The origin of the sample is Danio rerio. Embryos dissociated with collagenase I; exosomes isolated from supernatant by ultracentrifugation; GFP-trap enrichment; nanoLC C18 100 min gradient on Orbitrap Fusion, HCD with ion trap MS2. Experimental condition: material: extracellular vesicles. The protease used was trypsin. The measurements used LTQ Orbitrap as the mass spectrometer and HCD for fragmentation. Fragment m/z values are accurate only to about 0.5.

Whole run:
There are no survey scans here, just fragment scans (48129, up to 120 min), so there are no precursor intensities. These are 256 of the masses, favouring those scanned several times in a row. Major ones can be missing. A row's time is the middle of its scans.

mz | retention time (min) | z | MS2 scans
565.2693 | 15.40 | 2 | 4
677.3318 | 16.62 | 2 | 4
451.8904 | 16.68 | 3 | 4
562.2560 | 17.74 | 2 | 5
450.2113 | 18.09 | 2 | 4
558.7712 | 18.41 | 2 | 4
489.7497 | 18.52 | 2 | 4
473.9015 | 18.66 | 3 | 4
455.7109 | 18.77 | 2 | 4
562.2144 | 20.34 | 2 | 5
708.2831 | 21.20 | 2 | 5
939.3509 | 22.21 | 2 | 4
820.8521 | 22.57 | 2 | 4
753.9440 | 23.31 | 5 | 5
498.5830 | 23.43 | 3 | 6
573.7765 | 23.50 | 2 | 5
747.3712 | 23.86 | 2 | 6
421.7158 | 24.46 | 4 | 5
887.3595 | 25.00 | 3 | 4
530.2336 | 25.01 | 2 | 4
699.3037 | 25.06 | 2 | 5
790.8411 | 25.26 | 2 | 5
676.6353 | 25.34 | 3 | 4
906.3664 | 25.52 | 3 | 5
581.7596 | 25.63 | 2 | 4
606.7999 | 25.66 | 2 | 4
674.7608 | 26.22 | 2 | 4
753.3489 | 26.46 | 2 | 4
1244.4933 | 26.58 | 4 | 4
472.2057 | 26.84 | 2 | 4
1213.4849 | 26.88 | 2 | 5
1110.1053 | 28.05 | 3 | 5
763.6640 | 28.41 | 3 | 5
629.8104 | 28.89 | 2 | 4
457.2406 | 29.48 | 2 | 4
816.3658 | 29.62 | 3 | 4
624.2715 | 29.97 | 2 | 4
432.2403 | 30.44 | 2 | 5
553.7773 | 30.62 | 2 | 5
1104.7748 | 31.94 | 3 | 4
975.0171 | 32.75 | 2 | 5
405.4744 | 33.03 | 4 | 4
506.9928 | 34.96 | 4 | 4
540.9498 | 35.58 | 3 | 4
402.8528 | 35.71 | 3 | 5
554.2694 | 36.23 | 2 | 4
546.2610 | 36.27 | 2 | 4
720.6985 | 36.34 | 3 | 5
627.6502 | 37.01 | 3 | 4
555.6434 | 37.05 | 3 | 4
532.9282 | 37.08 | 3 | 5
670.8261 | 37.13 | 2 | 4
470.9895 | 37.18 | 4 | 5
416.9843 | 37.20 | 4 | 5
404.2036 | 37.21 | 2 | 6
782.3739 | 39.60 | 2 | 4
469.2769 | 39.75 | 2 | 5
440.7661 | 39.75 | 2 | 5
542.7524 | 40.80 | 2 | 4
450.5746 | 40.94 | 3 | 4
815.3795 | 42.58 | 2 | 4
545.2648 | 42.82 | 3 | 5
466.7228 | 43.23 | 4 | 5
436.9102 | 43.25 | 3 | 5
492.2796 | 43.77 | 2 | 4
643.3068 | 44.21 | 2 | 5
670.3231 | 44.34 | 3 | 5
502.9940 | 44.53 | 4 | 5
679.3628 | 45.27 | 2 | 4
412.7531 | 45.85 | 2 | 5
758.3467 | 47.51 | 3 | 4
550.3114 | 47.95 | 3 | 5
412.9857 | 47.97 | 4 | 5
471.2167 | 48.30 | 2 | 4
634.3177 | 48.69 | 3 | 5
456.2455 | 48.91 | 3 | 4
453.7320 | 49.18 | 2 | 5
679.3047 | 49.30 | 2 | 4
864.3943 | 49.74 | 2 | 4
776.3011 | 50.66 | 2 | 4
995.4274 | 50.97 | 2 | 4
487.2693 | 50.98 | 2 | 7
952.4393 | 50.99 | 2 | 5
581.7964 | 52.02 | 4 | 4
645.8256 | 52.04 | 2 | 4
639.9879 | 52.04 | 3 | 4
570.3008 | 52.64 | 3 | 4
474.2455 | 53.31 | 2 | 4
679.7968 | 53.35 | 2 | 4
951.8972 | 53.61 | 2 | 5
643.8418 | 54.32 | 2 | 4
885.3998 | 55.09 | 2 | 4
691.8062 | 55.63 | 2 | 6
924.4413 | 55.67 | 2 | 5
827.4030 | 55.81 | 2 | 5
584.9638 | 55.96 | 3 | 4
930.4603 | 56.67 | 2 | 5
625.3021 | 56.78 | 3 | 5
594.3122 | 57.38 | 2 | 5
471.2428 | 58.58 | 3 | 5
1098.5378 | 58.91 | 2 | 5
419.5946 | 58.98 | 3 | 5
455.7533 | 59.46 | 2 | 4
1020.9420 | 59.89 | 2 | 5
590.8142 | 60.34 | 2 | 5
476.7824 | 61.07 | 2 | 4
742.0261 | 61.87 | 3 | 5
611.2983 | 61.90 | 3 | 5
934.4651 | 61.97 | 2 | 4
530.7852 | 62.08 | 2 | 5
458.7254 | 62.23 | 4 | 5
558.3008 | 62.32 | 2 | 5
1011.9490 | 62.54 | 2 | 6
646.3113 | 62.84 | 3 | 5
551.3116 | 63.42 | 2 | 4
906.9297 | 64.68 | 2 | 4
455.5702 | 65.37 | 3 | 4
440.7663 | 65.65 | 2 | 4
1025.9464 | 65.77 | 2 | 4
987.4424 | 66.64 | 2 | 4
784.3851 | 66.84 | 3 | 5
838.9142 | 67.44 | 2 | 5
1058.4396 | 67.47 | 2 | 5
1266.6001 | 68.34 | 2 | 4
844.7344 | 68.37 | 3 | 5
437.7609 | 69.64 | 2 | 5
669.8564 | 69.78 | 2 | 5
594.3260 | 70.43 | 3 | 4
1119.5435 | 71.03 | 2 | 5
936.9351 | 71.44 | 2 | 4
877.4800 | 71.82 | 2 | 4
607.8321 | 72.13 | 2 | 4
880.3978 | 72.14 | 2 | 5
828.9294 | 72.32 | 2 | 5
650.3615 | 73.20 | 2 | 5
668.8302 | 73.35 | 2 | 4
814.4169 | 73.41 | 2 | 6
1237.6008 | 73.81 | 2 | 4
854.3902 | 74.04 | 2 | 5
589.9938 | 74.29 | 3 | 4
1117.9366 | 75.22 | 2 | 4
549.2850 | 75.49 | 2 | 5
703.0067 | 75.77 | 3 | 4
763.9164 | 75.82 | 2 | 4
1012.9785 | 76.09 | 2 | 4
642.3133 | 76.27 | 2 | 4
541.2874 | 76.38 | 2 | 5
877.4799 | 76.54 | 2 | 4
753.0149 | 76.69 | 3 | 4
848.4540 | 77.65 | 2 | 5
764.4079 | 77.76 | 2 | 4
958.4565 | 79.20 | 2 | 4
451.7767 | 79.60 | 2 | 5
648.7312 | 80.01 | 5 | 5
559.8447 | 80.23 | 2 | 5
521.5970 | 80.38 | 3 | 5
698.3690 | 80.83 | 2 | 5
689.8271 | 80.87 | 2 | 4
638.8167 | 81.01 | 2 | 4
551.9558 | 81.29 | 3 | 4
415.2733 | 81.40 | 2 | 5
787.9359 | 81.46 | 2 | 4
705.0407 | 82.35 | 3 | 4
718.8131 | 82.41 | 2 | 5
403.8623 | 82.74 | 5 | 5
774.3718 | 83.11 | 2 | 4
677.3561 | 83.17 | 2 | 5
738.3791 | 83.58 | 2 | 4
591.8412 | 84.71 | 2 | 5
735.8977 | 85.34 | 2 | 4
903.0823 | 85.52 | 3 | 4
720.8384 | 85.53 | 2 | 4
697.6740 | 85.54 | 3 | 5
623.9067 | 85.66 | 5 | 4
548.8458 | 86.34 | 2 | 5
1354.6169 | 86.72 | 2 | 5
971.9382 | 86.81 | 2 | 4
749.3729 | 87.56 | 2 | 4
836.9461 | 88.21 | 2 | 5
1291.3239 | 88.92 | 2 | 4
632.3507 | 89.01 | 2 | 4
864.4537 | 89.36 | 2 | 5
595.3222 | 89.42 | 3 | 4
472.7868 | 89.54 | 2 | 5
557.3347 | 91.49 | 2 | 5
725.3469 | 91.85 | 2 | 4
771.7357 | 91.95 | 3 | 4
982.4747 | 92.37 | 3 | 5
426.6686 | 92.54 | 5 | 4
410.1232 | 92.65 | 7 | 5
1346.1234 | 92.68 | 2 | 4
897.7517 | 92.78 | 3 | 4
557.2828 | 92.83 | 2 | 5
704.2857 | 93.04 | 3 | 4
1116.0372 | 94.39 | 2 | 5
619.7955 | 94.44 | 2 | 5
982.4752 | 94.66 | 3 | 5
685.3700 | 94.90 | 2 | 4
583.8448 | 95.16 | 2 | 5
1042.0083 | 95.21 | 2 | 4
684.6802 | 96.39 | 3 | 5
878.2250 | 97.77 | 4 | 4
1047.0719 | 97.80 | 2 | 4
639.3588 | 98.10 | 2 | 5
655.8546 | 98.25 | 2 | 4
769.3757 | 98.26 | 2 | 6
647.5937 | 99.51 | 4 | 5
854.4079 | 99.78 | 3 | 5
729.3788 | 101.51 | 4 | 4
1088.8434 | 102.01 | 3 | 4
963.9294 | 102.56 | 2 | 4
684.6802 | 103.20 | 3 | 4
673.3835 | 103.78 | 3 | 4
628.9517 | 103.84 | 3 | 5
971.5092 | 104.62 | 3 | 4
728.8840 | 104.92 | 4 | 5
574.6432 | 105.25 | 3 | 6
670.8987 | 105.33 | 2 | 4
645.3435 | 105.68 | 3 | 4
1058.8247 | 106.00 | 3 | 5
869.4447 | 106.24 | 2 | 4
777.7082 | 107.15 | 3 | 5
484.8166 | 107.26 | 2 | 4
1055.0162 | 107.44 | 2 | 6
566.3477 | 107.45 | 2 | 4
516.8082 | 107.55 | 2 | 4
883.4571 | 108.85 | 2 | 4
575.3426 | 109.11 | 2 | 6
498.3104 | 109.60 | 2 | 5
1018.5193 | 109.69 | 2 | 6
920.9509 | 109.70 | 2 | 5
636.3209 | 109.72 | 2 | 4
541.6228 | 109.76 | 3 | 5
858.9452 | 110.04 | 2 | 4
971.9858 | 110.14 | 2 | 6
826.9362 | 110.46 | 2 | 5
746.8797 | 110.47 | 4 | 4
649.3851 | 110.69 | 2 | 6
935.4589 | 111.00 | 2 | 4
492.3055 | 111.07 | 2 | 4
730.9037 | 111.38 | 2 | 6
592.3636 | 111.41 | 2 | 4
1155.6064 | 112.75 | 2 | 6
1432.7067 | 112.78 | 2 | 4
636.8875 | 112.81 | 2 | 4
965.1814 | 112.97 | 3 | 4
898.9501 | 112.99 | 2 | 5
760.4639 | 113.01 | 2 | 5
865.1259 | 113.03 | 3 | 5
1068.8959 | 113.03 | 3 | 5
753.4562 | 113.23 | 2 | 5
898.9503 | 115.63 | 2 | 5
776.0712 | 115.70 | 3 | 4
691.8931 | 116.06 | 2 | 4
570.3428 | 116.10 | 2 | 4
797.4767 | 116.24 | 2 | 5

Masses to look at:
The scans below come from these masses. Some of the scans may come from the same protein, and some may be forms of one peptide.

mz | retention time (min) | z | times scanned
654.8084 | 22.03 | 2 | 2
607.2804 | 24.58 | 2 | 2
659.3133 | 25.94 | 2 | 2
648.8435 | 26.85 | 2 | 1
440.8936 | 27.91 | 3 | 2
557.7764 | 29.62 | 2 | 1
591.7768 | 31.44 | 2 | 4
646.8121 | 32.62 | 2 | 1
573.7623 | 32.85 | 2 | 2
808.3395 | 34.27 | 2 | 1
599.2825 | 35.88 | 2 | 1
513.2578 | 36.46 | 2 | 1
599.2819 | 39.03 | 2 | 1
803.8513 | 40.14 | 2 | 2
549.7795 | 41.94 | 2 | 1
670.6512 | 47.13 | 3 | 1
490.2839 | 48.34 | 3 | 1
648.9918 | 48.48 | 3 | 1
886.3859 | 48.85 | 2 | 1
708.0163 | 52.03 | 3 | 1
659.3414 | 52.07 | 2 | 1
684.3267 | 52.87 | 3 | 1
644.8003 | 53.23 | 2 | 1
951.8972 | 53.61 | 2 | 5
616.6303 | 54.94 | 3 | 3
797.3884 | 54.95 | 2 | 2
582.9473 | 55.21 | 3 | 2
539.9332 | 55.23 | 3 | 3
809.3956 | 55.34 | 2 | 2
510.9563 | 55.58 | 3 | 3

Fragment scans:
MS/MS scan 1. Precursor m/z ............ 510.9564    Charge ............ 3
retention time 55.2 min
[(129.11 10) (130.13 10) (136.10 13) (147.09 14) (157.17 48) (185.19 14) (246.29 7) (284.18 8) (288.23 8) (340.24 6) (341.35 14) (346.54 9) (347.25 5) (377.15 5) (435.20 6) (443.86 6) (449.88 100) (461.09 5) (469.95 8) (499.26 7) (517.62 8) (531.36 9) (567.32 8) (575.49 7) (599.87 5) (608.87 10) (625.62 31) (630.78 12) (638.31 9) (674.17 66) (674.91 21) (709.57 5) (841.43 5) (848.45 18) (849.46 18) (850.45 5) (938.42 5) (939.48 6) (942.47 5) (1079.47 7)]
Shortlist: {"ALPTDK[Carbamidomethyl]PLASAYVK": "possible", "ALPTD[Carbamidomethyl]KPLASAYVK": "unlikely"}
Protein: a variant or close relative of Vitellogenin 1 (vtg1, Q1LWN2), if the peptide is right
Labelled peaks (best match): 147.09 [y1]; 246.29 [y2]; 567.32 [y5]; 284.18 [y5++]; 638.31 [y6]; 848.45 [y8]; 625.62 [y11++]; 674.17 [y12++]; 449.88 [y12+++]; 185.19 [b2]; 129.11 [y1-H2O]; 157.17 [a2]; 517.62 [y9++ or b10-H2O++]; 136.10 [imm(Y)]

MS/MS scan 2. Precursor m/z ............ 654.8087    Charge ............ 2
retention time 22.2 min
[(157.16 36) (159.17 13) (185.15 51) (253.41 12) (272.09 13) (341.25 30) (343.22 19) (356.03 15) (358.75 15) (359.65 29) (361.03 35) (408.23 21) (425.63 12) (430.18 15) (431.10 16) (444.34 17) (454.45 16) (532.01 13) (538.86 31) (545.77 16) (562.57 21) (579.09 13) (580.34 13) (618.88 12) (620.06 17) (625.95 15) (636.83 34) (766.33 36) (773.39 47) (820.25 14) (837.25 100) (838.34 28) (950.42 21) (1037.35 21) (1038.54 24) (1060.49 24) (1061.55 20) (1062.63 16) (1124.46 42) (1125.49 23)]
Shortlist: {"IASSIAENDNM[Oxidation]K": "confident"}
Protein: a variant or close relative of Vitellogenin 1 (vtg1, Q1LWN2)
Labelled peaks: 408.23 [y3]; 766.33 [y6]; 837.25 [y7]; 950.42 [y8]; 1037.35 [y9]; 1124.46 [y10]; 185.15 [b2]; 272.09 [b3]; 820.25 [y7-NH3]; 341.25 [b4-H2O]; 157.16 [a2]; 444.34 [a5]; 838.34 [y7 M+1]; 1125.49 [y10 M+1]

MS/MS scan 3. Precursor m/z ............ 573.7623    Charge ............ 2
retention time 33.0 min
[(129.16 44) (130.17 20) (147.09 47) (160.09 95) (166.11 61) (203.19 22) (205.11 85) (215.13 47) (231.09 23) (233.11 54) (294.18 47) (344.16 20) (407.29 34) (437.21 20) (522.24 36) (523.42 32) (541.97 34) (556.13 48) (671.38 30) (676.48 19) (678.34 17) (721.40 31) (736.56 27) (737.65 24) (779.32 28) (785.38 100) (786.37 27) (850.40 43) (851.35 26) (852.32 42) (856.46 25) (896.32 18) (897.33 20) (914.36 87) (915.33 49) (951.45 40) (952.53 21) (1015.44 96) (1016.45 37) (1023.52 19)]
Shortlist: {"MTENTYLM[Oxidation]K": "confident"}
Protein: a variant or close relative of Vitellogenin 1 (vtg1, Q1LWN2)
Labelled peaks: 147.09 [y1]; 294.18 [y2]; 407.29 [y3]; 671.38 [y5]; 785.38 [y6]; 914.36 [y7]; 1015.44 [y8]; 233.11 [b2]; 129.16 [y1-H2O]; 896.32 [y7-H2O]; 897.33 [y7-NH3]; 215.13 [b2-H2O]; 344.16 [b3-H2O]; 205.11 [a2]; 786.37 [y6 M+1]; 915.33 [y7 M+1]; 1016.45 [y8 M+1]

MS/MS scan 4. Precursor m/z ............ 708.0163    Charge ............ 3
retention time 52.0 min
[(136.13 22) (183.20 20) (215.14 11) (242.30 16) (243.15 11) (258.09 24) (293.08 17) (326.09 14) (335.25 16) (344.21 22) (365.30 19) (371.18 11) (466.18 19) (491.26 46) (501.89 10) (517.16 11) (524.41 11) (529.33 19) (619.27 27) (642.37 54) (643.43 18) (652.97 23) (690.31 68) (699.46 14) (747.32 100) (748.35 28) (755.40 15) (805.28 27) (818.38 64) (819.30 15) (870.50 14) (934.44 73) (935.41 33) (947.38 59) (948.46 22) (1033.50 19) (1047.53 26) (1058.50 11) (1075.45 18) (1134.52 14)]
Shortlist: {"[Carbamidomethyl]-KTQNIYELQEAGAQGVC[Carbamidomethyl]R": "unlikely", "K[Carbamidomethyl]TQNIYELQEAGAQGVC[Carbamidomethyl]R": "unlikely"}
Protein: a variant or close relative of Vitellogenin 1 (vtg1, Q1LWN2), if the peptide is right
Labelled peaks (best match): 335.25 [y2]; 491.26 [y4]; 619.27 [y5]; 690.31 [y6]; 747.32 [y7]; 818.38 [y8]; 947.38 [y9]; 1075.45 [y10]; 642.37 [b5]; 805.28 [b6]; 934.44 [b7]; 1047.53 [b8]; 524.41 [b8++]; 652.97 [b10++]; 529.33 [b4 or y10-H2O++]; 136.13 [imm(Y)]; 643.43 [b5 M+1]; 748.35 [y7 M+1]; 819.30 [y8 M+1]; 935.41 [b7 M+1]; 948.46 [y9 M+1]

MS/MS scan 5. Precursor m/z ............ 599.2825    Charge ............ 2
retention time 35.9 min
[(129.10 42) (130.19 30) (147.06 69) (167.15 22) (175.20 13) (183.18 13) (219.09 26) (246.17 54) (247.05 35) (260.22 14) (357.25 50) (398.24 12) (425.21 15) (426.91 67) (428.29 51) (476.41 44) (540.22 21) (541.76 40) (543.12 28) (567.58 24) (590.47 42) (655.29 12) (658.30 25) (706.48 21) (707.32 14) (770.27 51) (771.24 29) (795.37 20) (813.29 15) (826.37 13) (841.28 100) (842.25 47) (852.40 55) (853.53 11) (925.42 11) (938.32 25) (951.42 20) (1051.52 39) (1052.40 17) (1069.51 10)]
Shortlist: {"DMVH[Carbamidomethyl]DDAPLK": "likely"}
Protein: a variant or close relative of Vitellogenin 1 (vtg1, Q1LWN2), if the peptide is right
Labelled peaks: 147.06 [y1]; 260.22 [y2]; 357.25 [y3]; 428.29 [y4]; 658.30 [y6]; 852.40 [y7]; 426.91 [y7++]; 951.42 [y8]; 476.41 [y8++]; 541.76 [y9++]; 540.22 [b4]; 655.29 [b5]; 770.27 [b6]; 841.28 [b7]; 938.32 [b8]; 1051.52 [b9]; 129.10 [y1-H2O]; 219.09 [a2]; 813.29 [a7]; 590.47 [prec-H2O++]; 771.24 [b6 M+1]; 842.25 [b7 M+1]; 853.53 [y7 M+1]; 1052.40 [b9 M+1]

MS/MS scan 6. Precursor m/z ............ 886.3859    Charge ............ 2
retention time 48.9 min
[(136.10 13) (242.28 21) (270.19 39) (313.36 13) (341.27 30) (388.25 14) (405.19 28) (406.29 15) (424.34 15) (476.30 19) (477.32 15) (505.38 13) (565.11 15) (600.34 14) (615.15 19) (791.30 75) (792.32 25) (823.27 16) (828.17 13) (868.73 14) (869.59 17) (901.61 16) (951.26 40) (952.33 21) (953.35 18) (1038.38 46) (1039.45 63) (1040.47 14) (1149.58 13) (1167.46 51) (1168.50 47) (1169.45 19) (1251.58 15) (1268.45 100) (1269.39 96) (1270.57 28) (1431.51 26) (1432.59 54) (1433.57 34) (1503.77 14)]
Shortlist: {"VGLAYTESC[Carbamidomethyl]PEC[Carbamidomethyl]TER": "confident"}
Protein: a variant or close relative of Vitellogenin 1 (vtg1, Q1LWN2)
Labelled peaks: 405.19 [y3]; 565.11 [y4]; 791.30 [y6]; 951.26 [y7]; 1038.38 [y8]; 1167.46 [y9]; 1268.45 [y10]; 1431.51 [y11]; 270.19 [b3]; 341.27 [b4]; 388.25 [y3-NH3]; 242.28 [a3]; 476.30 [a5 or y7++]; 136.10 [imm(Y)]; 792.32 [y6 M+1]; 952.33 [y7 M+1]; 1168.50 [y9 M+1]; 1269.39 [y10 M+1]

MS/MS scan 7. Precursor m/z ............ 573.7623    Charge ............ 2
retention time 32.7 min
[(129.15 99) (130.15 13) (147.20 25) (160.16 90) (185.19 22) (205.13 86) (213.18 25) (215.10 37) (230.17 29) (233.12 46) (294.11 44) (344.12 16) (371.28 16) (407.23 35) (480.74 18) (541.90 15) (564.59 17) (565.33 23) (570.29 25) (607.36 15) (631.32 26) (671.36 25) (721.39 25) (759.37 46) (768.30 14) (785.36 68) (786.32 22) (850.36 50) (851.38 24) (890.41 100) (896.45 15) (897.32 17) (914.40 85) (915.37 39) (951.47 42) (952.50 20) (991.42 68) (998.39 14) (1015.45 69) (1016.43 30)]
Same precursor as scan 3 and at about the same time. The peaks in common include that scan's b2, y1, y2, y3, y5, y6, y7 and y8.
Shortlist: {"MTENTYLM[Oxidation]K": "confident"}
Protein: a variant or close relative of Vitellogenin 1 (vtg1, Q1LWN2)
Labelled peaks: 147.20 [y1]; 294.11 [y2]; 407.23 [y3]; 570.29 [y4]; 671.36 [y5]; 785.36 [y6]; 914.40 [y7]; 1015.45 [y8]; 233.12 [b2]; 129.15 [y1-H2O]; 768.30 [y6-NH3]; 896.45 [y7-H2O]; 897.32 [y7-NH3]; 998.39 [y8-NH3]; 215.10 [b2-H2O]; 344.12 [b3-H2O]; 205.13 [a2]; 564.59 [prec-H2O++]; 786.32 [y6 M+1]; 915.37 [y7 M+1]; 1016.43 [y8 M+1]

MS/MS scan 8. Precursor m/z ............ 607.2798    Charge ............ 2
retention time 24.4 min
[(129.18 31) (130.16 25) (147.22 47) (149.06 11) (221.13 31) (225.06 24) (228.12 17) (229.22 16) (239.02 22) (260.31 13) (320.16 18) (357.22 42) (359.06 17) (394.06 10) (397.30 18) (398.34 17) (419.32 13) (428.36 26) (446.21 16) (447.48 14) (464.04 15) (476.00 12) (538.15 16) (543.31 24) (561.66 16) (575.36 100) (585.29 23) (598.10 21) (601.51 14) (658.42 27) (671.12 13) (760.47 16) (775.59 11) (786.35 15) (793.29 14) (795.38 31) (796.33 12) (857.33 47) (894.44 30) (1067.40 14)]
Shortlist: {"[Carbamidomethyl]-DM[Oxidation]VHDDAPLK": "possible", "D[Carbamidomethyl]M[Oxidation]VHDDAPLK": "unlikely"}
Protein: a variant or close relative of Vitellogenin 1 (vtg1, Q1LWN2)
Labelled peaks (best match): 147.22 [y1]; 260.31 [y2]; 357.22 [y3]; 428.36 [y4]; 543.31 [y5]; 658.42 [y6]; 795.38 [y7]; 894.44 [y8]; 320.16 [b2]; 419.32 [b3]; 671.12 [b5]; 786.35 [b6]; 857.33 [b7]; 1067.40 [b9]; 129.18 [y1-H2O]; 538.15 [b4-H2O]; 598.10 [prec-H2O++]; 796.33 [y7 M+1]

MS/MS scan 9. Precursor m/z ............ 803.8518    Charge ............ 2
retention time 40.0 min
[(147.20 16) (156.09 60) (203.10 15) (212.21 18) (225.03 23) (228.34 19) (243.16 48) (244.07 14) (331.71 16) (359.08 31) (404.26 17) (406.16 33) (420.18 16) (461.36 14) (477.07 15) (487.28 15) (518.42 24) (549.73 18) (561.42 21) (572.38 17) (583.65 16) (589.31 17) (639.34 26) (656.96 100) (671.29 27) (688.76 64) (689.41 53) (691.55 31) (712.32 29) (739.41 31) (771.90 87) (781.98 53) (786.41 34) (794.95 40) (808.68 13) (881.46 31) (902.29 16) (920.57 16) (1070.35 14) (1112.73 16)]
Shortlist: {"TEPNM[Oxidation]HVASFAYSH": "probable"}
Protein: a variant or close relative of Vitellogenin 1 (vtg1, Q1LWN2)
Labelled peaks: 156.09 [y1]; 243.16 [y2]; 406.16 [y3]; 881.46 [y8]; 688.76 [y12++]; 589.31 [b5]; 225.03 [y2-H2O]; 203.10 [a2]; 794.95 [prec-H2O++]

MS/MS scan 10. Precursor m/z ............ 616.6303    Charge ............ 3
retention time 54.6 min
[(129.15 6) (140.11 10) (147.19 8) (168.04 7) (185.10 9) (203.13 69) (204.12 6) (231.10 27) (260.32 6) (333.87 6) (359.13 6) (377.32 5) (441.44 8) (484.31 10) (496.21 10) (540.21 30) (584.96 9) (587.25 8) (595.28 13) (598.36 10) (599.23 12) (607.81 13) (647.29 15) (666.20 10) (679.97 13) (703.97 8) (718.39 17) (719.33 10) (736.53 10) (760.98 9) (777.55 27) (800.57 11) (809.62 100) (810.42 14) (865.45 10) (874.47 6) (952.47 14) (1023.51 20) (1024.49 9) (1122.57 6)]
Relative to scan 9, the neutral mass is about 241.18 Da heavier. Moved by the same mass, divided by the ion's charge: that scan's y2 to 484.31 (y4 here), y3 to 647.29 (y5 here), y8 to 1122.57 (y10 here), y12++ to 809.62 (y14++ here).
Shortlist: {"TEPNM[Oxidation]HVASFAYSHIK": "likely"}
Protein: a variant or close relative of Vitellogenin 1 (vtg1, Q1LWN2), if the peptide is right
Labelled peaks: 147.19 [y1]; 260.32 [y2]; 484.31 [y4]; 647.29 [y5]; 718.39 [y6]; 865.45 [y7]; 952.47 [y8]; 1023.51 [y9]; 1122.57 [y10]; 703.97 [y12++]; 760.98 [y13++]; 809.62 [y14++]; 540.21 [y14+++]; 231.10 [b2]; 129.15 [y1-H2O]; 800.57 [y14-H2O++]; 203.13 [a2]; 719.33 [y6 M+1]; 1024.49 [y9 M+1]

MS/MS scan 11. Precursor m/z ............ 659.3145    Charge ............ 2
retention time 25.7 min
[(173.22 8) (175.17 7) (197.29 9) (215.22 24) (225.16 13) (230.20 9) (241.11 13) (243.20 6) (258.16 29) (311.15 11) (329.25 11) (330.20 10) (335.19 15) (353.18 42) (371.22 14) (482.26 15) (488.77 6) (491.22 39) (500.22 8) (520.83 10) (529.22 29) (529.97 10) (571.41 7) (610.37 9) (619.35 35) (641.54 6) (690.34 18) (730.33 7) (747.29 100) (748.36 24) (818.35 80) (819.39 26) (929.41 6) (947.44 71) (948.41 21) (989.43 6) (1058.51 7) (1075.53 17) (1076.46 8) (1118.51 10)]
Shortlist: {"ELQEAGAQGVC[Carbamidomethyl]R": "confident"}
Protein: a variant or close relative of Vitellogenin 1 (vtg1, Q1LWN2)
Labelled peaks: 175.17 [y1]; 335.19 [y2]; 491.22 [y4]; 619.35 [y5]; 690.34 [y6]; 747.29 [y7]; 818.35 [y8]; 947.44 [y9]; 1075.53 [y10]; 243.20 [b2]; 371.22 [b3]; 500.22 [b4]; 571.41 [b5]; 730.33 [y7-NH3]; 929.41 [y9-H2O]; 1058.51 [y10-NH3]; 529.22 [y10-H2O++]; 225.16 [b2-H2O]; 353.18 [b3-H2O]; 482.26 [b4-H2O]; 610.37 [b6-H2O]; 215.22 [a2]; 748.36 [y7 M+1]; 819.39 [y8 M+1]; 948.41 [y9 M+1]; 1076.46 [y10 M+1]

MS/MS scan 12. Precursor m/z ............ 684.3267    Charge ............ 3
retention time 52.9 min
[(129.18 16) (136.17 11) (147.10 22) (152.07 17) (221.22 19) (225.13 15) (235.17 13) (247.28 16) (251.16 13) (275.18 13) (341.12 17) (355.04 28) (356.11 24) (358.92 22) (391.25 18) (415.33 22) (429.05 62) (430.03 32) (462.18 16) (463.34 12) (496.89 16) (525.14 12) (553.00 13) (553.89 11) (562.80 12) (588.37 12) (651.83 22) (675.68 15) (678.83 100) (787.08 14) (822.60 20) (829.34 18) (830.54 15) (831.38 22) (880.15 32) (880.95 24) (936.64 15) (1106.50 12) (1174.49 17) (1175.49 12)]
Shortlist: {"[Acetyl]-HLVENNKDMVHDDAPFK": "unlikely", "HLVENNK[Acetyl]DMVHDDAPFK": "unlikely"}
Protein: a variant or close relative of Vitellogenin 1 (vtg1, Q1LWN2), if the peptide is right
Labelled peaks (best match): 147.10 [y1]; 391.25 [y3]; 462.18 [y4]; 829.34 [y7]; 415.33 [y7++]; 1174.49 [y10]; 651.83 [y11++]; 880.15 [y15++]; 936.64 [y16++]; 496.89 [b8++]; 129.18 [y1-H2O]; 429.05 [y11-H2O+++]; 275.18 [b2-H2O]; 1106.50 [b9-NH3]; 152.07 [a1]; 1175.49 [y10 M+1]

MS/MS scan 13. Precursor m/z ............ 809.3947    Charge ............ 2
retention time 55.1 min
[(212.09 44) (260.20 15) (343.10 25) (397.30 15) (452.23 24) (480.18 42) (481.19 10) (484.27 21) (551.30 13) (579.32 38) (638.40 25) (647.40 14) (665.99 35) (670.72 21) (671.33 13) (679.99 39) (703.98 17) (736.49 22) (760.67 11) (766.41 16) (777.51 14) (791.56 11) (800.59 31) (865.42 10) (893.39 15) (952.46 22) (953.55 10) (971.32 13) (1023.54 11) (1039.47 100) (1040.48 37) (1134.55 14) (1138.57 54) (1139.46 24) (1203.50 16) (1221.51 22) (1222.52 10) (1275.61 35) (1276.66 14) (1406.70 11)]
Shortlist: {"PNMHVSSFAYSHIK": "confident"}
Protein: a variant or close relative of Vitellogenin 1 (vtg1, Q1LWN2)
Labelled peaks: 260.20 [y2]; 397.30 [y3]; 484.27 [y4]; 647.40 [y5]; 865.42 [y7]; 952.46 [y8]; 1039.47 [y9]; 1138.57 [y10]; 1275.61 [y11]; 1406.70 [y12]; 703.98 [y12++]; 212.09 [b2]; 343.10 [b3]; 480.18 [b4]; 579.32 [b5]; 971.32 [b9]; 1134.55 [b10]; 1221.51 [b11]; 679.99 [b12++]; 736.49 [b13++]; 1203.50 [b11-H2O]; 452.23 [a4]; 551.30 [a5]; 638.40 [y11++ or a6]; 800.59 [prec-H2O++]; 481.19 [b4 M+1]; 953.55 [y8 M+1]; 1040.48 [y9 M+1]; 1139.46 [y10 M+1]; 1222.52 [b11 M+1]; 1276.66 [y11 M+1]

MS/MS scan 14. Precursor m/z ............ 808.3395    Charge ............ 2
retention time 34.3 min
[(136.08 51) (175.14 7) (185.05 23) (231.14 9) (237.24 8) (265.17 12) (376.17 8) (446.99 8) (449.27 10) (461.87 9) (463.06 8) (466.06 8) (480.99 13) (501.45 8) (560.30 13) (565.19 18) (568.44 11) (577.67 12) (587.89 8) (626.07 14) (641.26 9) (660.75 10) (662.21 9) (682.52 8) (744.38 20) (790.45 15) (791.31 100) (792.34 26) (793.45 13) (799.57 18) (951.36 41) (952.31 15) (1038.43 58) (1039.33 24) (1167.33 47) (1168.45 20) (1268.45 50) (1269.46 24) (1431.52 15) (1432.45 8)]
Against scan 6, this peptide measures about 156.09 Da lighter. Recurring here: scan 6's y4, y6, y7, y8, y9, y10 and y11. Shifted by that mass: scan 6's b4 to 185.05 (b2 here).
Shortlist: {"LAYTESC[Carbamidomethyl]PEC[Carbamidomethyl]TER": "confident"}
Protein: a variant or close relative of Vitellogenin 1 (vtg1, Q1LWN2)
Labelled peaks: 175.14 [y1]; 565.19 [y4]; 791.31 [y6]; 951.36 [y7]; 1038.43 [y8]; 1167.33 [y9]; 1268.45 [y10]; 1431.52 [y11]; 185.05 [b2]; 449.27 [b4]; 560.30 [b5-H2O]; 799.57 [prec-H2O++]; 136.08 [imm(Y)]; 792.34 [y6 M+1]; 952.31 [y7 M+1]; 1039.33 [y8 M+1]; 1168.45 [y9 M+1]; 1269.46 [y10 M+1]; 1432.45 [y11 M+1]

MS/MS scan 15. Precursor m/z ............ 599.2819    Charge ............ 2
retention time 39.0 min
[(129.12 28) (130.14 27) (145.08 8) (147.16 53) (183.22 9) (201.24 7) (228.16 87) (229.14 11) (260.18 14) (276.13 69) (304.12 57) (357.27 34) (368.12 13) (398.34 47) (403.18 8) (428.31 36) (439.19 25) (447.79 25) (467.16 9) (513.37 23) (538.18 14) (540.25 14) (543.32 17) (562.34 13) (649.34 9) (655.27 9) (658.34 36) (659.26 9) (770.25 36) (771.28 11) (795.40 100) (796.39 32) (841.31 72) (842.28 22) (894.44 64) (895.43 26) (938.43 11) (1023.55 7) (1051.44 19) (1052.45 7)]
Shortlist: {"[Carbamidomethyl]-DMVHDDAPLK": "possible", "D[Carbamidomethyl]MVHDDAPLK": "possible", "DM[Carbamidomethyl]VHDDAPLK": "unlikely"}
Protein: a variant or close relative of Vitellogenin 1 (vtg1, Q1LWN2)
Labelled peaks (best match): 147.16 [y1]; 260.18 [y2]; 357.27 [y3]; 428.31 [y4]; 543.32 [y5]; 658.34 [y6]; 795.40 [y7]; 398.34 [y7++]; 894.44 [y8]; 447.79 [y8++]; 513.37 [y9++]; 304.12 [b2]; 403.18 [b3]; 540.25 [b4]; 655.27 [b5]; 770.25 [b6]; 841.31 [b7]; 938.43 [b8]; 1051.44 [b9]; 129.12 [y1-H2O]; 145.08 [a1]; 276.13 [a2]; 1023.55 [a9]; 659.26 [y6 M+1]; 771.28 [b6 M+1]; 796.39 [y7 M+1]; 842.28 [b7 M+1]; 895.43 [y8 M+1]; 1052.45 [b9 M+1]

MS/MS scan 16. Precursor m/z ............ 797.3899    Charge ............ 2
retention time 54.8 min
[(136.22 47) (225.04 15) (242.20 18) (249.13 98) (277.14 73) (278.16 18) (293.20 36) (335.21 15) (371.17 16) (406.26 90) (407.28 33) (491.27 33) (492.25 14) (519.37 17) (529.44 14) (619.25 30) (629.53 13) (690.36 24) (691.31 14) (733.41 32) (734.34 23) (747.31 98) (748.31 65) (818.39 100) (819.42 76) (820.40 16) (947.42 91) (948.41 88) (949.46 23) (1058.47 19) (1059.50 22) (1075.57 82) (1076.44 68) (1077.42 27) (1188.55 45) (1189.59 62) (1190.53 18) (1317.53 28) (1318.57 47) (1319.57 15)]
Against scan 11, the neutral mass is about 276.15 Da heavier. The peaks in common include that scan's y2, y4, y5, y6, y7, y8, y9 and y10. Moved by the same mass: scan 11's b2 to 519.37 (b4 here).
Shortlist: {"IYELQEAGAQGVC[Carbamidomethyl]R": "confident"}
Protein: a variant or close relative of Vitellogenin 1 (vtg1, Q1LWN2)
Labelled peaks: 335.21 [y2]; 491.27 [y4]; 619.25 [y5]; 690.36 [y6]; 747.31 [y7]; 818.39 [y8]; 947.42 [y9]; 1075.57 [y10]; 1188.55 [y11]; 1317.53 [y12]; 277.14 [b2]; 406.26 [b3]; 519.37 [b4]; 1058.47 [y10-NH3]; 529.44 [y10-H2O++]; 249.13 [a2]; 136.22 [imm(Y)]; 407.28 [b3 M+1]; 492.25 [y4 M+1]; 691.31 [y6 M+1]; 1076.44 [y10 M+1]

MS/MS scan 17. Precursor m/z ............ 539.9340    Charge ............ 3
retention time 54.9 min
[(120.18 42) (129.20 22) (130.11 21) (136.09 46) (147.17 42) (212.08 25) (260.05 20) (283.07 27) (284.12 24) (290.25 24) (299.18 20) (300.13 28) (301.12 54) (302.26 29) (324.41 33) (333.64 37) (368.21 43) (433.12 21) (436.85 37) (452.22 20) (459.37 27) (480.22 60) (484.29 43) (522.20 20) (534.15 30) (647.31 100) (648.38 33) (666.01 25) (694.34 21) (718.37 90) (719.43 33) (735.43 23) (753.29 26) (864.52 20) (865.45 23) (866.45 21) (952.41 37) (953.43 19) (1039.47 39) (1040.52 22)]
The same neutral mass as scan 13, in a different charge state and at about the same time. Shared peaks include that scan's b2, b4, y2, y4, y5, y7, y8 and y9.
Shortlist: {"PNMHVSSFAYSHIK": "confident"}
Protein: a variant or close relative of Vitellogenin 1 (vtg1, Q1LWN2)
Labelled peaks: 147.17 [y1]; 260.05 [y2]; 484.29 [y4]; 647.31 [y5]; 718.37 [y6]; 865.45 [y7]; 433.12 [y7++]; 952.41 [y8]; 1039.47 [y9]; 212.08 [b2]; 480.22 [b4]; 290.25 [b5++]; 333.64 [b6++]; 753.29 [b7]; 368.21 [b7-H2O++]; 452.22 [a4]; 534.15 [prec-H2O+++]; 120.18 [imm(F)]; 136.09 [imm(Y)]; 648.38 [y5 M+1]; 719.43 [y6 M+1]; 1040.52 [y9 M+1]

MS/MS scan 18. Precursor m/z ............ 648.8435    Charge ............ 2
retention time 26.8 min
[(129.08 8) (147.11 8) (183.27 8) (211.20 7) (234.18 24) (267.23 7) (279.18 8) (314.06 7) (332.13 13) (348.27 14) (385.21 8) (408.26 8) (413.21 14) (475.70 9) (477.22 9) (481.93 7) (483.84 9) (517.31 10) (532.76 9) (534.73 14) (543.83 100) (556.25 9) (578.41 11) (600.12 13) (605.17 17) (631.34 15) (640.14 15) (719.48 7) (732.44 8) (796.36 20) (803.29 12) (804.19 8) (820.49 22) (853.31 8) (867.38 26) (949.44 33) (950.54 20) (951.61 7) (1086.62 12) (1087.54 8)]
Shortlist: {"PIHETATEAISK": "confident"}
Protein: a variant or close relative of Vitellogenin 1 (vtg1, Q1LWN2)
Labelled peaks: 147.11 [y1]; 234.18 [y2]; 719.48 [y7]; 820.49 [y8]; 949.44 [y9]; 1086.62 [y10]; 543.83 [y10++]; 211.20 [b2]; 348.27 [b3]; 477.22 [b4]; 578.41 [b5]; 950.54 [b9]; 129.08 [y1-H2O]; 732.44 [b7-H2O]; 183.27 [a2]; 475.70 [b9++ or y9++]; 631.34 [b6-H2O or y6-NH3]; 640.14 [prec-H2O++]; 951.61 [b9 M+1]; 1087.54 [y10 M+1]

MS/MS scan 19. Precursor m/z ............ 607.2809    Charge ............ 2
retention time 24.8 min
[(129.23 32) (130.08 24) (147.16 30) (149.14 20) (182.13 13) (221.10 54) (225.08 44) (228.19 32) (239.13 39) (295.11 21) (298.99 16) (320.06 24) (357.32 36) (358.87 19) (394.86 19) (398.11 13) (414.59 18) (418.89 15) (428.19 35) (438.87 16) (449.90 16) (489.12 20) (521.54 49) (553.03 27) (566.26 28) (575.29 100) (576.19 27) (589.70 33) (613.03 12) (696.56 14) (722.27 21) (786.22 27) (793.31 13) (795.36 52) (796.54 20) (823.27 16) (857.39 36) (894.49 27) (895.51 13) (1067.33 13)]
Shortlist: {"D[Carbamidomethyl]M[Oxidation]VHDDAPLK": "likely", "[Carbamidomethyl]-DM[Oxidation]VHDDAPLK": "unlikely"}
Protein: a variant or close relative of Vitellogenin 1 (vtg1, Q1LWN2)
Labelled peaks (best match): 147.16 [y1]; 357.32 [y3]; 428.19 [y4]; 795.36 [y7]; 398.11 [y7++]; 894.49 [y8]; 521.54 [y9++]; 320.06 [b2]; 786.22 [b6]; 857.39 [b7]; 1067.33 [b9]; 438.87 [y8-H2O++]; 796.54 [y7 M+1]; 895.51 [y8 M+1]

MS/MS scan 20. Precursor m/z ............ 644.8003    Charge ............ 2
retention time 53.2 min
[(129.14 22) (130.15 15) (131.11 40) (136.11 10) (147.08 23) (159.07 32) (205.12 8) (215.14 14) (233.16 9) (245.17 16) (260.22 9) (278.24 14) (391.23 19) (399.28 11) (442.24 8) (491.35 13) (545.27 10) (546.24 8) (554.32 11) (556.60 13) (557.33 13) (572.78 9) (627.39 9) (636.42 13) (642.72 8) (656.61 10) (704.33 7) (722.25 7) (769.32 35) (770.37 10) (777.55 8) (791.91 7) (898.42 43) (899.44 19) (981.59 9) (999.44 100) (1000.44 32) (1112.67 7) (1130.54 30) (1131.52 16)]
Shortlist: {"SAMTENTYLMK": "confident"}
Protein: a variant or close relative of Vitellogenin 1 (vtg1, Q1LWN2)
Labelled peaks: 147.08 [y1]; 278.24 [y2]; 554.32 [y4]; 769.32 [y6]; 898.42 [y7]; 999.44 [y8]; 1130.54 [y9]; 159.07 [b2]; 129.14 [y1-H2O]; 260.22 [y2-H2O]; 491.35 [y8-H2O++]; 1112.67 [y9-H2O]; 131.11 [a2]; 391.23 [y3 or b4]; 136.11 [imm(Y)]; 770.37 [y6 M+1]; 899.44 [y7 M+1]; 1000.44 [y8 M+1]; 1131.52 [y9 M+1]

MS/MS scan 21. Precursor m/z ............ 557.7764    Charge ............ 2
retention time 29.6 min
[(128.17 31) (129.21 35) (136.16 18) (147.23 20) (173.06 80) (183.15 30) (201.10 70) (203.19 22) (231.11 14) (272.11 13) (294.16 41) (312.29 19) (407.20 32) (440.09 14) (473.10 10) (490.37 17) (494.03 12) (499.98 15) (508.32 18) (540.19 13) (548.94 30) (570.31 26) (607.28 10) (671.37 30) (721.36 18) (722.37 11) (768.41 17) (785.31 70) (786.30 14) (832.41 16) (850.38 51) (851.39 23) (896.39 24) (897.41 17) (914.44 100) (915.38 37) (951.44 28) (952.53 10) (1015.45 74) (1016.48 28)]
Shortlist: {"VTENTYLM[Oxidation]K": "confident"}
Protein: a variant or close relative of Vitellogenin 1 (vtg1, Q1LWN2)
Labelled peaks: 147.23 [y1]; 294.16 [y2]; 407.20 [y3]; 570.31 [y4]; 671.37 [y5]; 785.31 [y6]; 914.44 [y7]; 1015.45 [y8]; 508.32 [y8++]; 201.10 [b2]; 768.41 [y6-NH3]; 896.39 [y7-H2O]; 183.15 [b2-H2O]; 312.29 [b3-H2O]; 951.44 [b8-NH3]; 173.06 [a2]; 548.94 [prec-H2O++]; 136.16 [imm(Y)]; 786.30 [y6 M+1]; 915.38 [y7 M+1]; 952.53 [b8-NH3 M+1]; 1016.48 [y8 M+1]

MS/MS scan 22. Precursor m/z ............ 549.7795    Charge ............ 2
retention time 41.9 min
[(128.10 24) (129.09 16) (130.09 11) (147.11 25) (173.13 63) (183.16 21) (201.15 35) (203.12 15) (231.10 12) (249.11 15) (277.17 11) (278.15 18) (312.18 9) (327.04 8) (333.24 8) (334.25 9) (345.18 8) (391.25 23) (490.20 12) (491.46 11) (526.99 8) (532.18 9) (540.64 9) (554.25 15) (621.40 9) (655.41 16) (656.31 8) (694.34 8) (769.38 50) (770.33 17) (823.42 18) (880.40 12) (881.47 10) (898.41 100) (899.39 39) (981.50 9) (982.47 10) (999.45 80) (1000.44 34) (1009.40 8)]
Compared with scan 21, this peptide measures about 15.99 Da lighter. Shared peaks include that scan's b2 and y1. Moved by the same mass: that scan's y2 to 278.15, y3 to 391.25, y4 to 554.25, y5 to 655.41, y6 to 769.38.
Shortlist: {"VTENTYLMK": "confident"}
Protein: a variant or close relative of Vitellogenin 1 (vtg1, Q1LWN2)
Labelled peaks: 147.11 [y1]; 278.15 [y2]; 391.25 [y3]; 554.25 [y4]; 655.41 [y5]; 769.38 [y6]; 898.41 [y7]; 999.45 [y8]; 201.15 [b2]; 880.40 [y7-H2O]; 981.50 [y8-H2O]; 982.47 [y8-NH3]; 183.16 [b2-H2O]; 312.18 [b3-H2O]; 173.13 [a2]; 540.64 [prec-H2O++]; 656.31 [y5 M+1]; 770.33 [y6 M+1]; 899.39 [y7 M+1]; 1000.44 [y8 M+1]

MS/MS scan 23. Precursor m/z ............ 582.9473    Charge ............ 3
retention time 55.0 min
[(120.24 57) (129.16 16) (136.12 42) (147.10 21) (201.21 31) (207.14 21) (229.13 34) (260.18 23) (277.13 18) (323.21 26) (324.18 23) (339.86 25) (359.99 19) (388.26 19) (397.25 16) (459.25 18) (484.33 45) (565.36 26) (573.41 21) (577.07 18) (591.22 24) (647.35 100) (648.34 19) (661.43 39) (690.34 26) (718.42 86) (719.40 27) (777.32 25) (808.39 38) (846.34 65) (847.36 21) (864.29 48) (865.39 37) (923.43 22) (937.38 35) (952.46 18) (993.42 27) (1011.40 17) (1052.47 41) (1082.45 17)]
Relative to scan 17, the neutral mass is about 129.04 Da heavier. The peaks in common include scan 17's y1, y2, y4, y5, y6 and y8.
Shortlist: {"EPNMHVSSFAYSHIK": "confident"}
Protein: a variant or close relative of Vitellogenin 1 (vtg1, Q1LWN2)
Labelled peaks: 147.10 [y1]; 260.18 [y2]; 397.25 [y3]; 484.33 [y4]; 647.35 [y5]; 718.42 [y6]; 359.99 [y6++]; 952.46 [y8]; 129.16 [y1-H2O]; 323.21 [b3-H2O]; 591.22 [b5-H2O]; 690.34 [b6-H2O]; 777.32 [b7-H2O]; 1011.40 [b9-H2O]; 1082.45 [b10-H2O]; 577.07 [prec-H2O+++]; 120.24 [imm(F)]; 136.12 [imm(Y)]; 648.34 [y5 M+1]; 719.40 [y6 M+1]

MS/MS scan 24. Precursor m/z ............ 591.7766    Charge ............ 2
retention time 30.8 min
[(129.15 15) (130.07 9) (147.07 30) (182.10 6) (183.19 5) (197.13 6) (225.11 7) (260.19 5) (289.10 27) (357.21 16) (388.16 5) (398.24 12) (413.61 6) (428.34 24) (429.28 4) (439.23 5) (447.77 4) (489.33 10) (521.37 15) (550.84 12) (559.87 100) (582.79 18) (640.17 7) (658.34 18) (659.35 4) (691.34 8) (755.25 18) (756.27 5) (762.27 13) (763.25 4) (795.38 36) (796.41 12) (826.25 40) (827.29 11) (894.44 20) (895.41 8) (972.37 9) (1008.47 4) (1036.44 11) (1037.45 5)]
Shortlist: {"[Delta:H(2)C(2)]-DM[Oxidation]VHDDAPLK": "probable"}
Protein: a variant or close relative of Vitellogenin 1 (vtg1, Q1LWN2)
Labelled peaks: 147.07 [y1]; 260.19 [y2]; 357.21 [y3]; 428.34 [y4]; 658.34 [y6]; 795.38 [y7]; 398.24 [y7++]; 894.44 [y8]; 447.77 [y8++]; 521.37 [y9++]; 289.10 [b2]; 388.16 [b3]; 640.17 [b5]; 755.25 [b6]; 826.25 [b7]; 413.61 [b7++]; 1036.44 [b9]; 129.15 [y1-H2O]; 1008.47 [a9]; 582.79 [prec-H2O++]; 429.28 [y4 M+1]; 659.35 [y6 M+1]; 756.27 [b6 M+1]; 796.41 [y7 M+1]; 827.29 [b7 M+1]; 1037.45 [b9 M+1]

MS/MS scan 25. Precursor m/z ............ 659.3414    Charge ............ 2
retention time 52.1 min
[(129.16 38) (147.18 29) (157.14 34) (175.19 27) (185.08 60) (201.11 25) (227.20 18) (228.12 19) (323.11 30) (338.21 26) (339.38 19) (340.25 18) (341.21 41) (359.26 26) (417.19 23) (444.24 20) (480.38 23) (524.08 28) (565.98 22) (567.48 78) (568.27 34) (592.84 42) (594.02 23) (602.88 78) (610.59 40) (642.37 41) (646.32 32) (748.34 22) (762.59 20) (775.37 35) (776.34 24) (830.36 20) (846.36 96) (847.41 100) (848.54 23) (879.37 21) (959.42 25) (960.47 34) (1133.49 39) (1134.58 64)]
Shortlist: {"IASSIAENDNRK": "confident"}
Protein: a variant or close relative of Vitellogenin 1 (vtg1, Q1LWN2)
Labelled peaks: 147.18 [y1]; 417.19 [y3]; 646.32 [y5]; 775.37 [y6]; 846.36 [y7]; 959.42 [y8]; 480.38 [y8++]; 524.08 [y9++]; 1133.49 [y10]; 567.48 [y10++]; 602.88 [y11++]; 185.08 [b2]; 359.26 [b4]; 129.16 [y1-H2O]; 341.21 [b4-H2O]; 157.14 [a2]; 444.24 [a5]

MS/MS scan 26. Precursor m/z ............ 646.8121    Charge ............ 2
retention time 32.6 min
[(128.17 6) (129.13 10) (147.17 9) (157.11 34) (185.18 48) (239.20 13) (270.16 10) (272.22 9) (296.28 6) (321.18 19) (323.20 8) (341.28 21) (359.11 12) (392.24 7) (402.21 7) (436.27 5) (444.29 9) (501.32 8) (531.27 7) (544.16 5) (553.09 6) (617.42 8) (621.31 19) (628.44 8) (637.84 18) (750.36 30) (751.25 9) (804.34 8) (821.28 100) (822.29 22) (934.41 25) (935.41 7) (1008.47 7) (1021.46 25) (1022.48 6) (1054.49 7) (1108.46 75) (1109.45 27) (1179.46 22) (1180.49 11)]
Relative to scan 2, this peptide measures about 15.99 Da lighter. Recurring here: scan 2's b2 and b3. Shifted by that mass: scan 2's y3 to 392.24, y6 to 750.36, y7 to 821.28, y8 to 934.41, y9 to 1021.46.
Shortlist: {"IASSIAENDNMK": "confident"}
Protein: a variant or close relative of Vitellogenin 1 (vtg1, Q1LWN2)
Labelled peaks: 147.17 [y1]; 392.24 [y3]; 621.31 [y5]; 750.36 [y6]; 821.28 [y7]; 934.41 [y8]; 1021.46 [y9]; 1108.46 [y10]; 1179.46 [y11]; 185.18 [b2]; 272.22 [b3]; 359.11 [b4]; 129.13 [y1-H2O]; 804.34 [y7-NH3]; 402.21 [y7-H2O++]; 341.28 [b4-H2O]; 157.11 [a2]; 444.29 [a5]; 637.84 [prec-H2O++]; 751.25 [y6 M+1]; 822.29 [y7 M+1]; 935.41 [y8 M+1]; 1022.48 [y9 M+1]; 1109.45 [y10 M+1]; 1180.49 [y11 M+1]

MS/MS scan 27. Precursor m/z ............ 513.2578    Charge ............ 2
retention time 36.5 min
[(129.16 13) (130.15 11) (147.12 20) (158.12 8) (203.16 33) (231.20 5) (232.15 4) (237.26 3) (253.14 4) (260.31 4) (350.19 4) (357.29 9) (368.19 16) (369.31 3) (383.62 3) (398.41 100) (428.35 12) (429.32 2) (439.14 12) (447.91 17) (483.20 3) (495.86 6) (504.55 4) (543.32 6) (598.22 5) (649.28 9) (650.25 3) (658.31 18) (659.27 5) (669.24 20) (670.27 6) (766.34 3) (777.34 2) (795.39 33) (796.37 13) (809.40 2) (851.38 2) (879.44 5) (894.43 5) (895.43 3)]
Compared with scan 24, this peptide measures about 157.04 Da lighter. The peaks in common include scan 24's y2, y3, y4, y6, y7, y7++, y8 and y8++. Moved by the same mass: scan 24's b3 to 231.20 (b2 here), b5 to 483.20 (b4 here), b6 to 598.22 (b5 here), b7 to 669.24 (b6 here), b9 to 879.44 (b8 here).
Shortlist: {"MVHDDAPLK": "confident"}
Protein: a variant or close relative of Vitellogenin 1 (vtg1, Q1LWN2)
Labelled peaks: 147.12 [y1]; 260.31 [y2]; 357.29 [y3]; 428.35 [y4]; 543.32 [y5]; 658.31 [y6]; 795.39 [y7]; 398.41 [y7++]; 894.43 [y8]; 447.91 [y8++]; 231.20 [b2]; 368.19 [b3]; 483.20 [b4]; 598.22 [b5]; 669.24 [b6]; 766.34 [b7]; 879.44 [b8]; 129.16 [y1-H2O]; 777.34 [y7-H2O]; 350.19 [b3-H2O]; 203.16 [a2]; 851.38 [a8]; 369.31 [b3 M+1]; 429.32 [y4 M+1]; 659.27 [y6 M+1]; 670.27 [b6 M+1]; 796.37 [y7 M+1]; 895.43 [y8 M+1]

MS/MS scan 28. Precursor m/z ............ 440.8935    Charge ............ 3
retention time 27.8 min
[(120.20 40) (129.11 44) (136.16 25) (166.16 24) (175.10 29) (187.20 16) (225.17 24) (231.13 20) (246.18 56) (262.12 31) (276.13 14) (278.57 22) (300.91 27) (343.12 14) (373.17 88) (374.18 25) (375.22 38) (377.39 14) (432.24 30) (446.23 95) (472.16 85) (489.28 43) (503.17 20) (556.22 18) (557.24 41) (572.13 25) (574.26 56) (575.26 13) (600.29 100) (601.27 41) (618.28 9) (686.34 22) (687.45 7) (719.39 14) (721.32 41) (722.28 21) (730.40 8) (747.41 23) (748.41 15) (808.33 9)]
Shortlist: {"RTDVQFQAEAR": "confident"}
Protein: a variant or close relative of Vitellogenin 1 (vtg1, Q1LWN2)
Labelled peaks: 175.10 [y1]; 246.18 [y2]; 375.22 [y3]; 446.23 [y4]; 574.26 [y5]; 721.32 [y6]; 373.17 [b3]; 187.20 [b3++]; 472.16 [b4]; 600.29 [b5]; 300.91 [b5++]; 747.41 [b6]; 556.22 [y5-H2O]; 129.11 [a1]; 120.20 [imm(F)]; 575.26 [y5 M+1]; 601.27 [b5 M+1]; 722.28 [y6 M+1]

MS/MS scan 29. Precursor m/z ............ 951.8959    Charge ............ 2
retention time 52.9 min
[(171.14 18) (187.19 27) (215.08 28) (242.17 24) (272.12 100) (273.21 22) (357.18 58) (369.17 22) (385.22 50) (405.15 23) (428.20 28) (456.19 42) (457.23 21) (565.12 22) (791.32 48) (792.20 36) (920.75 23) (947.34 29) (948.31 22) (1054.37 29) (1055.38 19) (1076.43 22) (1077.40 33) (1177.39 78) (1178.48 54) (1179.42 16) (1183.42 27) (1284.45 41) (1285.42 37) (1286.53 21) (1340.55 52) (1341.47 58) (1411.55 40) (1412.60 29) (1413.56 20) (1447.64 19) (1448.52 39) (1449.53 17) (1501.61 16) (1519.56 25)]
Shortlist: {"DVGLAYTESC[Carbamidomethyl]P[Oxidation]EC[Carbamidomethyl]TER": "unlikely"}
Protein: a variant or close relative of Vitellogenin 1 (vtg1, Q1LWN2), if the peptide is right
Labelled peaks: 405.15 [y3]; 565.12 [y4]; 1054.37 [y8]; 1183.42 [y9]; 1284.45 [y10]; 1447.64 [y11]; 215.08 [b2]; 272.12 [b3]; 385.22 [b4]; 456.19 [b5]; 1501.61 [y12-NH3]; 187.19 [a2]; 357.18 [a4]; 428.20 [a5]; 1055.38 [y8 M+1]; 1285.42 [y10 M+1]

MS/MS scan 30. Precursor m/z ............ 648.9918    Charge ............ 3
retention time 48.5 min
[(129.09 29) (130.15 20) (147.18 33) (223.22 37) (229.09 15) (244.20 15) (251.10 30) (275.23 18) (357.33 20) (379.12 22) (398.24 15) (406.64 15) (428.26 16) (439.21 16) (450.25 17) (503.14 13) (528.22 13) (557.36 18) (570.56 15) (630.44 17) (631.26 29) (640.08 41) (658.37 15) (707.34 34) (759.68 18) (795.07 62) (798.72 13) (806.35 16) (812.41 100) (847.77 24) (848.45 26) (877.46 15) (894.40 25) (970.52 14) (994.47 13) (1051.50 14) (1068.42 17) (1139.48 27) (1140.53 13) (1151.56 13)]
Compared with scan 27, this peptide measures about 919.45 Da heavier. Shared peaks include scan 27's y1, y3, y4, y6, y7++ and y8.
Shortlist: {"HLVANNK[Formyl]DMVHDDAPLK": "probable"}
Protein: a variant or close relative of Vitellogenin 1 (vtg1, Q1LWN2)
Labelled peaks: 147.18 [y1]; 357.33 [y3]; 428.26 [y4]; 658.37 [y6]; 398.24 [y7++]; 894.40 [y8]; 570.56 [y10++]; 798.72 [y14++]; 847.77 [y15++]; 251.10 [b2]; 1051.50 [b9]; 759.68 [b13++]; 795.07 [b14++]; 129.09 [y1-H2O]; 631.26 [b6-H2O]; 223.22 [a2]

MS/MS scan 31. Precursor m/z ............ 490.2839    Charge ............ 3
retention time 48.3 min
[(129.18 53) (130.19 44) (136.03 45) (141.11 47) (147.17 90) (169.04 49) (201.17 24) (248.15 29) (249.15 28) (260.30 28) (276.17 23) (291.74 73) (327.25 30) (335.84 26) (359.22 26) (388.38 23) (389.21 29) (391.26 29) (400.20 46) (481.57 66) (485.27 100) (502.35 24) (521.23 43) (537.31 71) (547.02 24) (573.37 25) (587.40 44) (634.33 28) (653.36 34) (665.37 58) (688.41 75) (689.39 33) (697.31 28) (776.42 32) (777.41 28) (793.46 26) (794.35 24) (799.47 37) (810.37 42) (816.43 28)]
Shortlist: {"[Carbamidomethyl]-IKDAPAQTVEVLK": "unlikely", "IK[Carbamidomethyl]DAPAQTVEVLK": "unlikely", "IKD[Carbamidomethyl]APAQTVEVLK": "unlikely"}
Protein: a variant or close relative of Vitellogenin 1 (vtg1, Q1LWN2), if the peptide is right
Labelled peaks (best match): 147.17 [y1]; 260.30 [y2]; 359.22 [y3]; 587.40 [y5]; 688.41 [y6]; 816.43 [y7]; 485.27 [b4]; 291.74 [b5++]; 653.36 [b6]; 327.25 [b6++]; 391.26 [b7++]; 129.18 [y1-H2O]; 335.84 [y6-H2O++]; 547.02 [b10-H2O++]; 689.39 [y6 M+1]

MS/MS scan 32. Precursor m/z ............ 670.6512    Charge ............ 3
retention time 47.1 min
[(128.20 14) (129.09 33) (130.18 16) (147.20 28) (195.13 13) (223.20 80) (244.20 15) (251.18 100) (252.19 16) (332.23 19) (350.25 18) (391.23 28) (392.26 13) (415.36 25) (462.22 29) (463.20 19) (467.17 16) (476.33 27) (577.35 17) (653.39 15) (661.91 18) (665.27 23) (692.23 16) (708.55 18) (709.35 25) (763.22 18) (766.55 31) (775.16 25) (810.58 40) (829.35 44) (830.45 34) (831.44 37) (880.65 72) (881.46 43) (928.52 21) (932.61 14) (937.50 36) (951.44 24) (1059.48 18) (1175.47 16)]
Shortlist: {"HLVENN[Deamidated]KDMVHDDAPFK": "likely", "HLVEN[Deamidated]NKDMVHDDAPFK": "unlikely"}
Protein: a variant or close relative of Vitellogenin 1 (vtg1, Q1LWN2)
Labelled peaks (best match): 147.20 [y1]; 391.23 [y3]; 462.22 [y4]; 577.35 [y5]; 692.23 [y6]; 829.35 [y7]; 415.36 [y7++]; 928.52 [y8]; 1059.48 [y9]; 709.35 [y12++]; 766.55 [y13++]; 880.65 [y15++]; 251.18 [b2]; 350.25 [b3]; 951.44 [b8]; 476.33 [b8++]; 775.16 [b13++]; 810.58 [b14++]; 932.61 [b16++]; 129.09 [y1-H2O]; 332.23 [b3-H2O]; 223.20 [a2]

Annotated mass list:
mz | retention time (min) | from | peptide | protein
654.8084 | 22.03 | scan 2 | IASSIAENDNM[Oxidation]K | a variant or close relative of vtg1
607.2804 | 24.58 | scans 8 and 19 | D[Carbamidomethyl]M[Oxidation]VHDDAPLK (site uncertain) | a variant or close relative of vtg1
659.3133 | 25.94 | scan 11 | ELQEAGAQGVC[Carbamidomethyl]R | a variant or close relative of vtg1
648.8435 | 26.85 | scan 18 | PIHETATEAISK | a variant or close relative of vtg1
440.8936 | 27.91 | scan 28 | RTDVQFQAEAR | a variant or close relative of vtg1
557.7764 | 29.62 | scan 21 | VTENTYLM[Oxidation]K | a variant or close relative of vtg1
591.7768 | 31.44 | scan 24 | [Delta:H(2)C(2)]-DM[Oxidation]VHDDAPLK | a variant or close relative of vtg1
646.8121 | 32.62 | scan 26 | IASSIAENDNMK | a variant or close relative of vtg1
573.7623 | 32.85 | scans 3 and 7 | MTENTYLM[Oxidation]K | a variant or close relative of vtg1
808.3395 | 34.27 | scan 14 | LAYTESC[Carbamidomethyl]PEC[Carbamidomethyl]TER | a variant or close relative of vtg1
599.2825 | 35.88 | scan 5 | DMVH[Carbamidomethyl]DDAPLK (uncertain) | a variant or close relative of vtg1, if the peptide is right
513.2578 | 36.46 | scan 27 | MVHDDAPLK | a variant or close relative of vtg1
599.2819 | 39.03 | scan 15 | [Carbamidomethyl]-DMVHDDAPLK (site uncertain) | a variant or close relative of vtg1
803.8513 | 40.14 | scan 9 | TEPNM[Oxidation]HVASFAYSH | a variant or close relative of vtg1
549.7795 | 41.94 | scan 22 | VTENTYLMK | a variant or close relative of vtg1
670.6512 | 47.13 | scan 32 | HLVENN[Deamidated]KDMVHDDAPFK (site uncertain) | a variant or close relative of vtg1
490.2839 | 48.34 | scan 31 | [Carbamidomethyl]-IKDAPAQTVEVLK (only a guess) | a variant or close relative of vtg1, if the peptide is right
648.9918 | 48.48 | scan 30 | HLVANNK[Formyl]DMVHDDAPLK | a variant or close relative of vtg1
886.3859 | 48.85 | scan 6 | VGLAYTESC[Carbamidomethyl]PEC[Carbamidomethyl]TER | a variant or close relative of vtg1
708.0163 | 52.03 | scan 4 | [Carbamidomethyl]-KTQNIYELQEAGAQGVC[Carbamidomethyl]R (only a guess) | a variant or close relative of vtg1, if the peptide is right
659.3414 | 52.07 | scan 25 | IASSIAENDNRK | a variant or close relative of vtg1
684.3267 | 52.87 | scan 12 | [Acetyl]-HLVENNKDMVHDDAPFK (only a guess) | a variant or close relative of vtg1, if the peptide is right
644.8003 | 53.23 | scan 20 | SAMTENTYLMK | a variant or close relative of vtg1
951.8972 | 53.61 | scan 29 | DVGLAYTESC[Carbamidomethyl]P[Oxidation]EC[Carbamidomethyl]TER (only a guess) | a variant or close relative of vtg1, if the peptide is right
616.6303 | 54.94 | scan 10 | TEPNM[Oxidation]HVASFAYSHIK (uncertain) | a variant or close relative of vtg1, if the peptide is right
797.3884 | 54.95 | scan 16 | IYELQEAGAQGVC[Carbamidomethyl]R | a variant or close relative of vtg1
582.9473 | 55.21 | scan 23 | EPNMHVSSFAYSHIK | a variant or close relative of vtg1
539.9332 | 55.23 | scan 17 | PNMHVSSFAYSHIK | a variant or close relative of vtg1
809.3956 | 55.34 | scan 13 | PNMHVSSFAYSHIK | a variant or close relative of vtg1
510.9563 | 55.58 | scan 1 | ALPTDK[Carbamidomethyl]PLASAYVK (uncertain) | a variant or close relative of vtg1, if the peptide is right

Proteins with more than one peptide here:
- Scans 2, 3, 6, 7, 8, 9, 11, 13, 14, 15, 16, 17, 18, 19, 20, 21, 22, 23, 24, 25, 26, 27, 28, 30 and 32: 18 peptides of Vitellogenin 1 (vtg1, Q1LWN2) or of its close relatives. Scans 1, 4, 5, 10, 12, 29 and 31 may belong here too.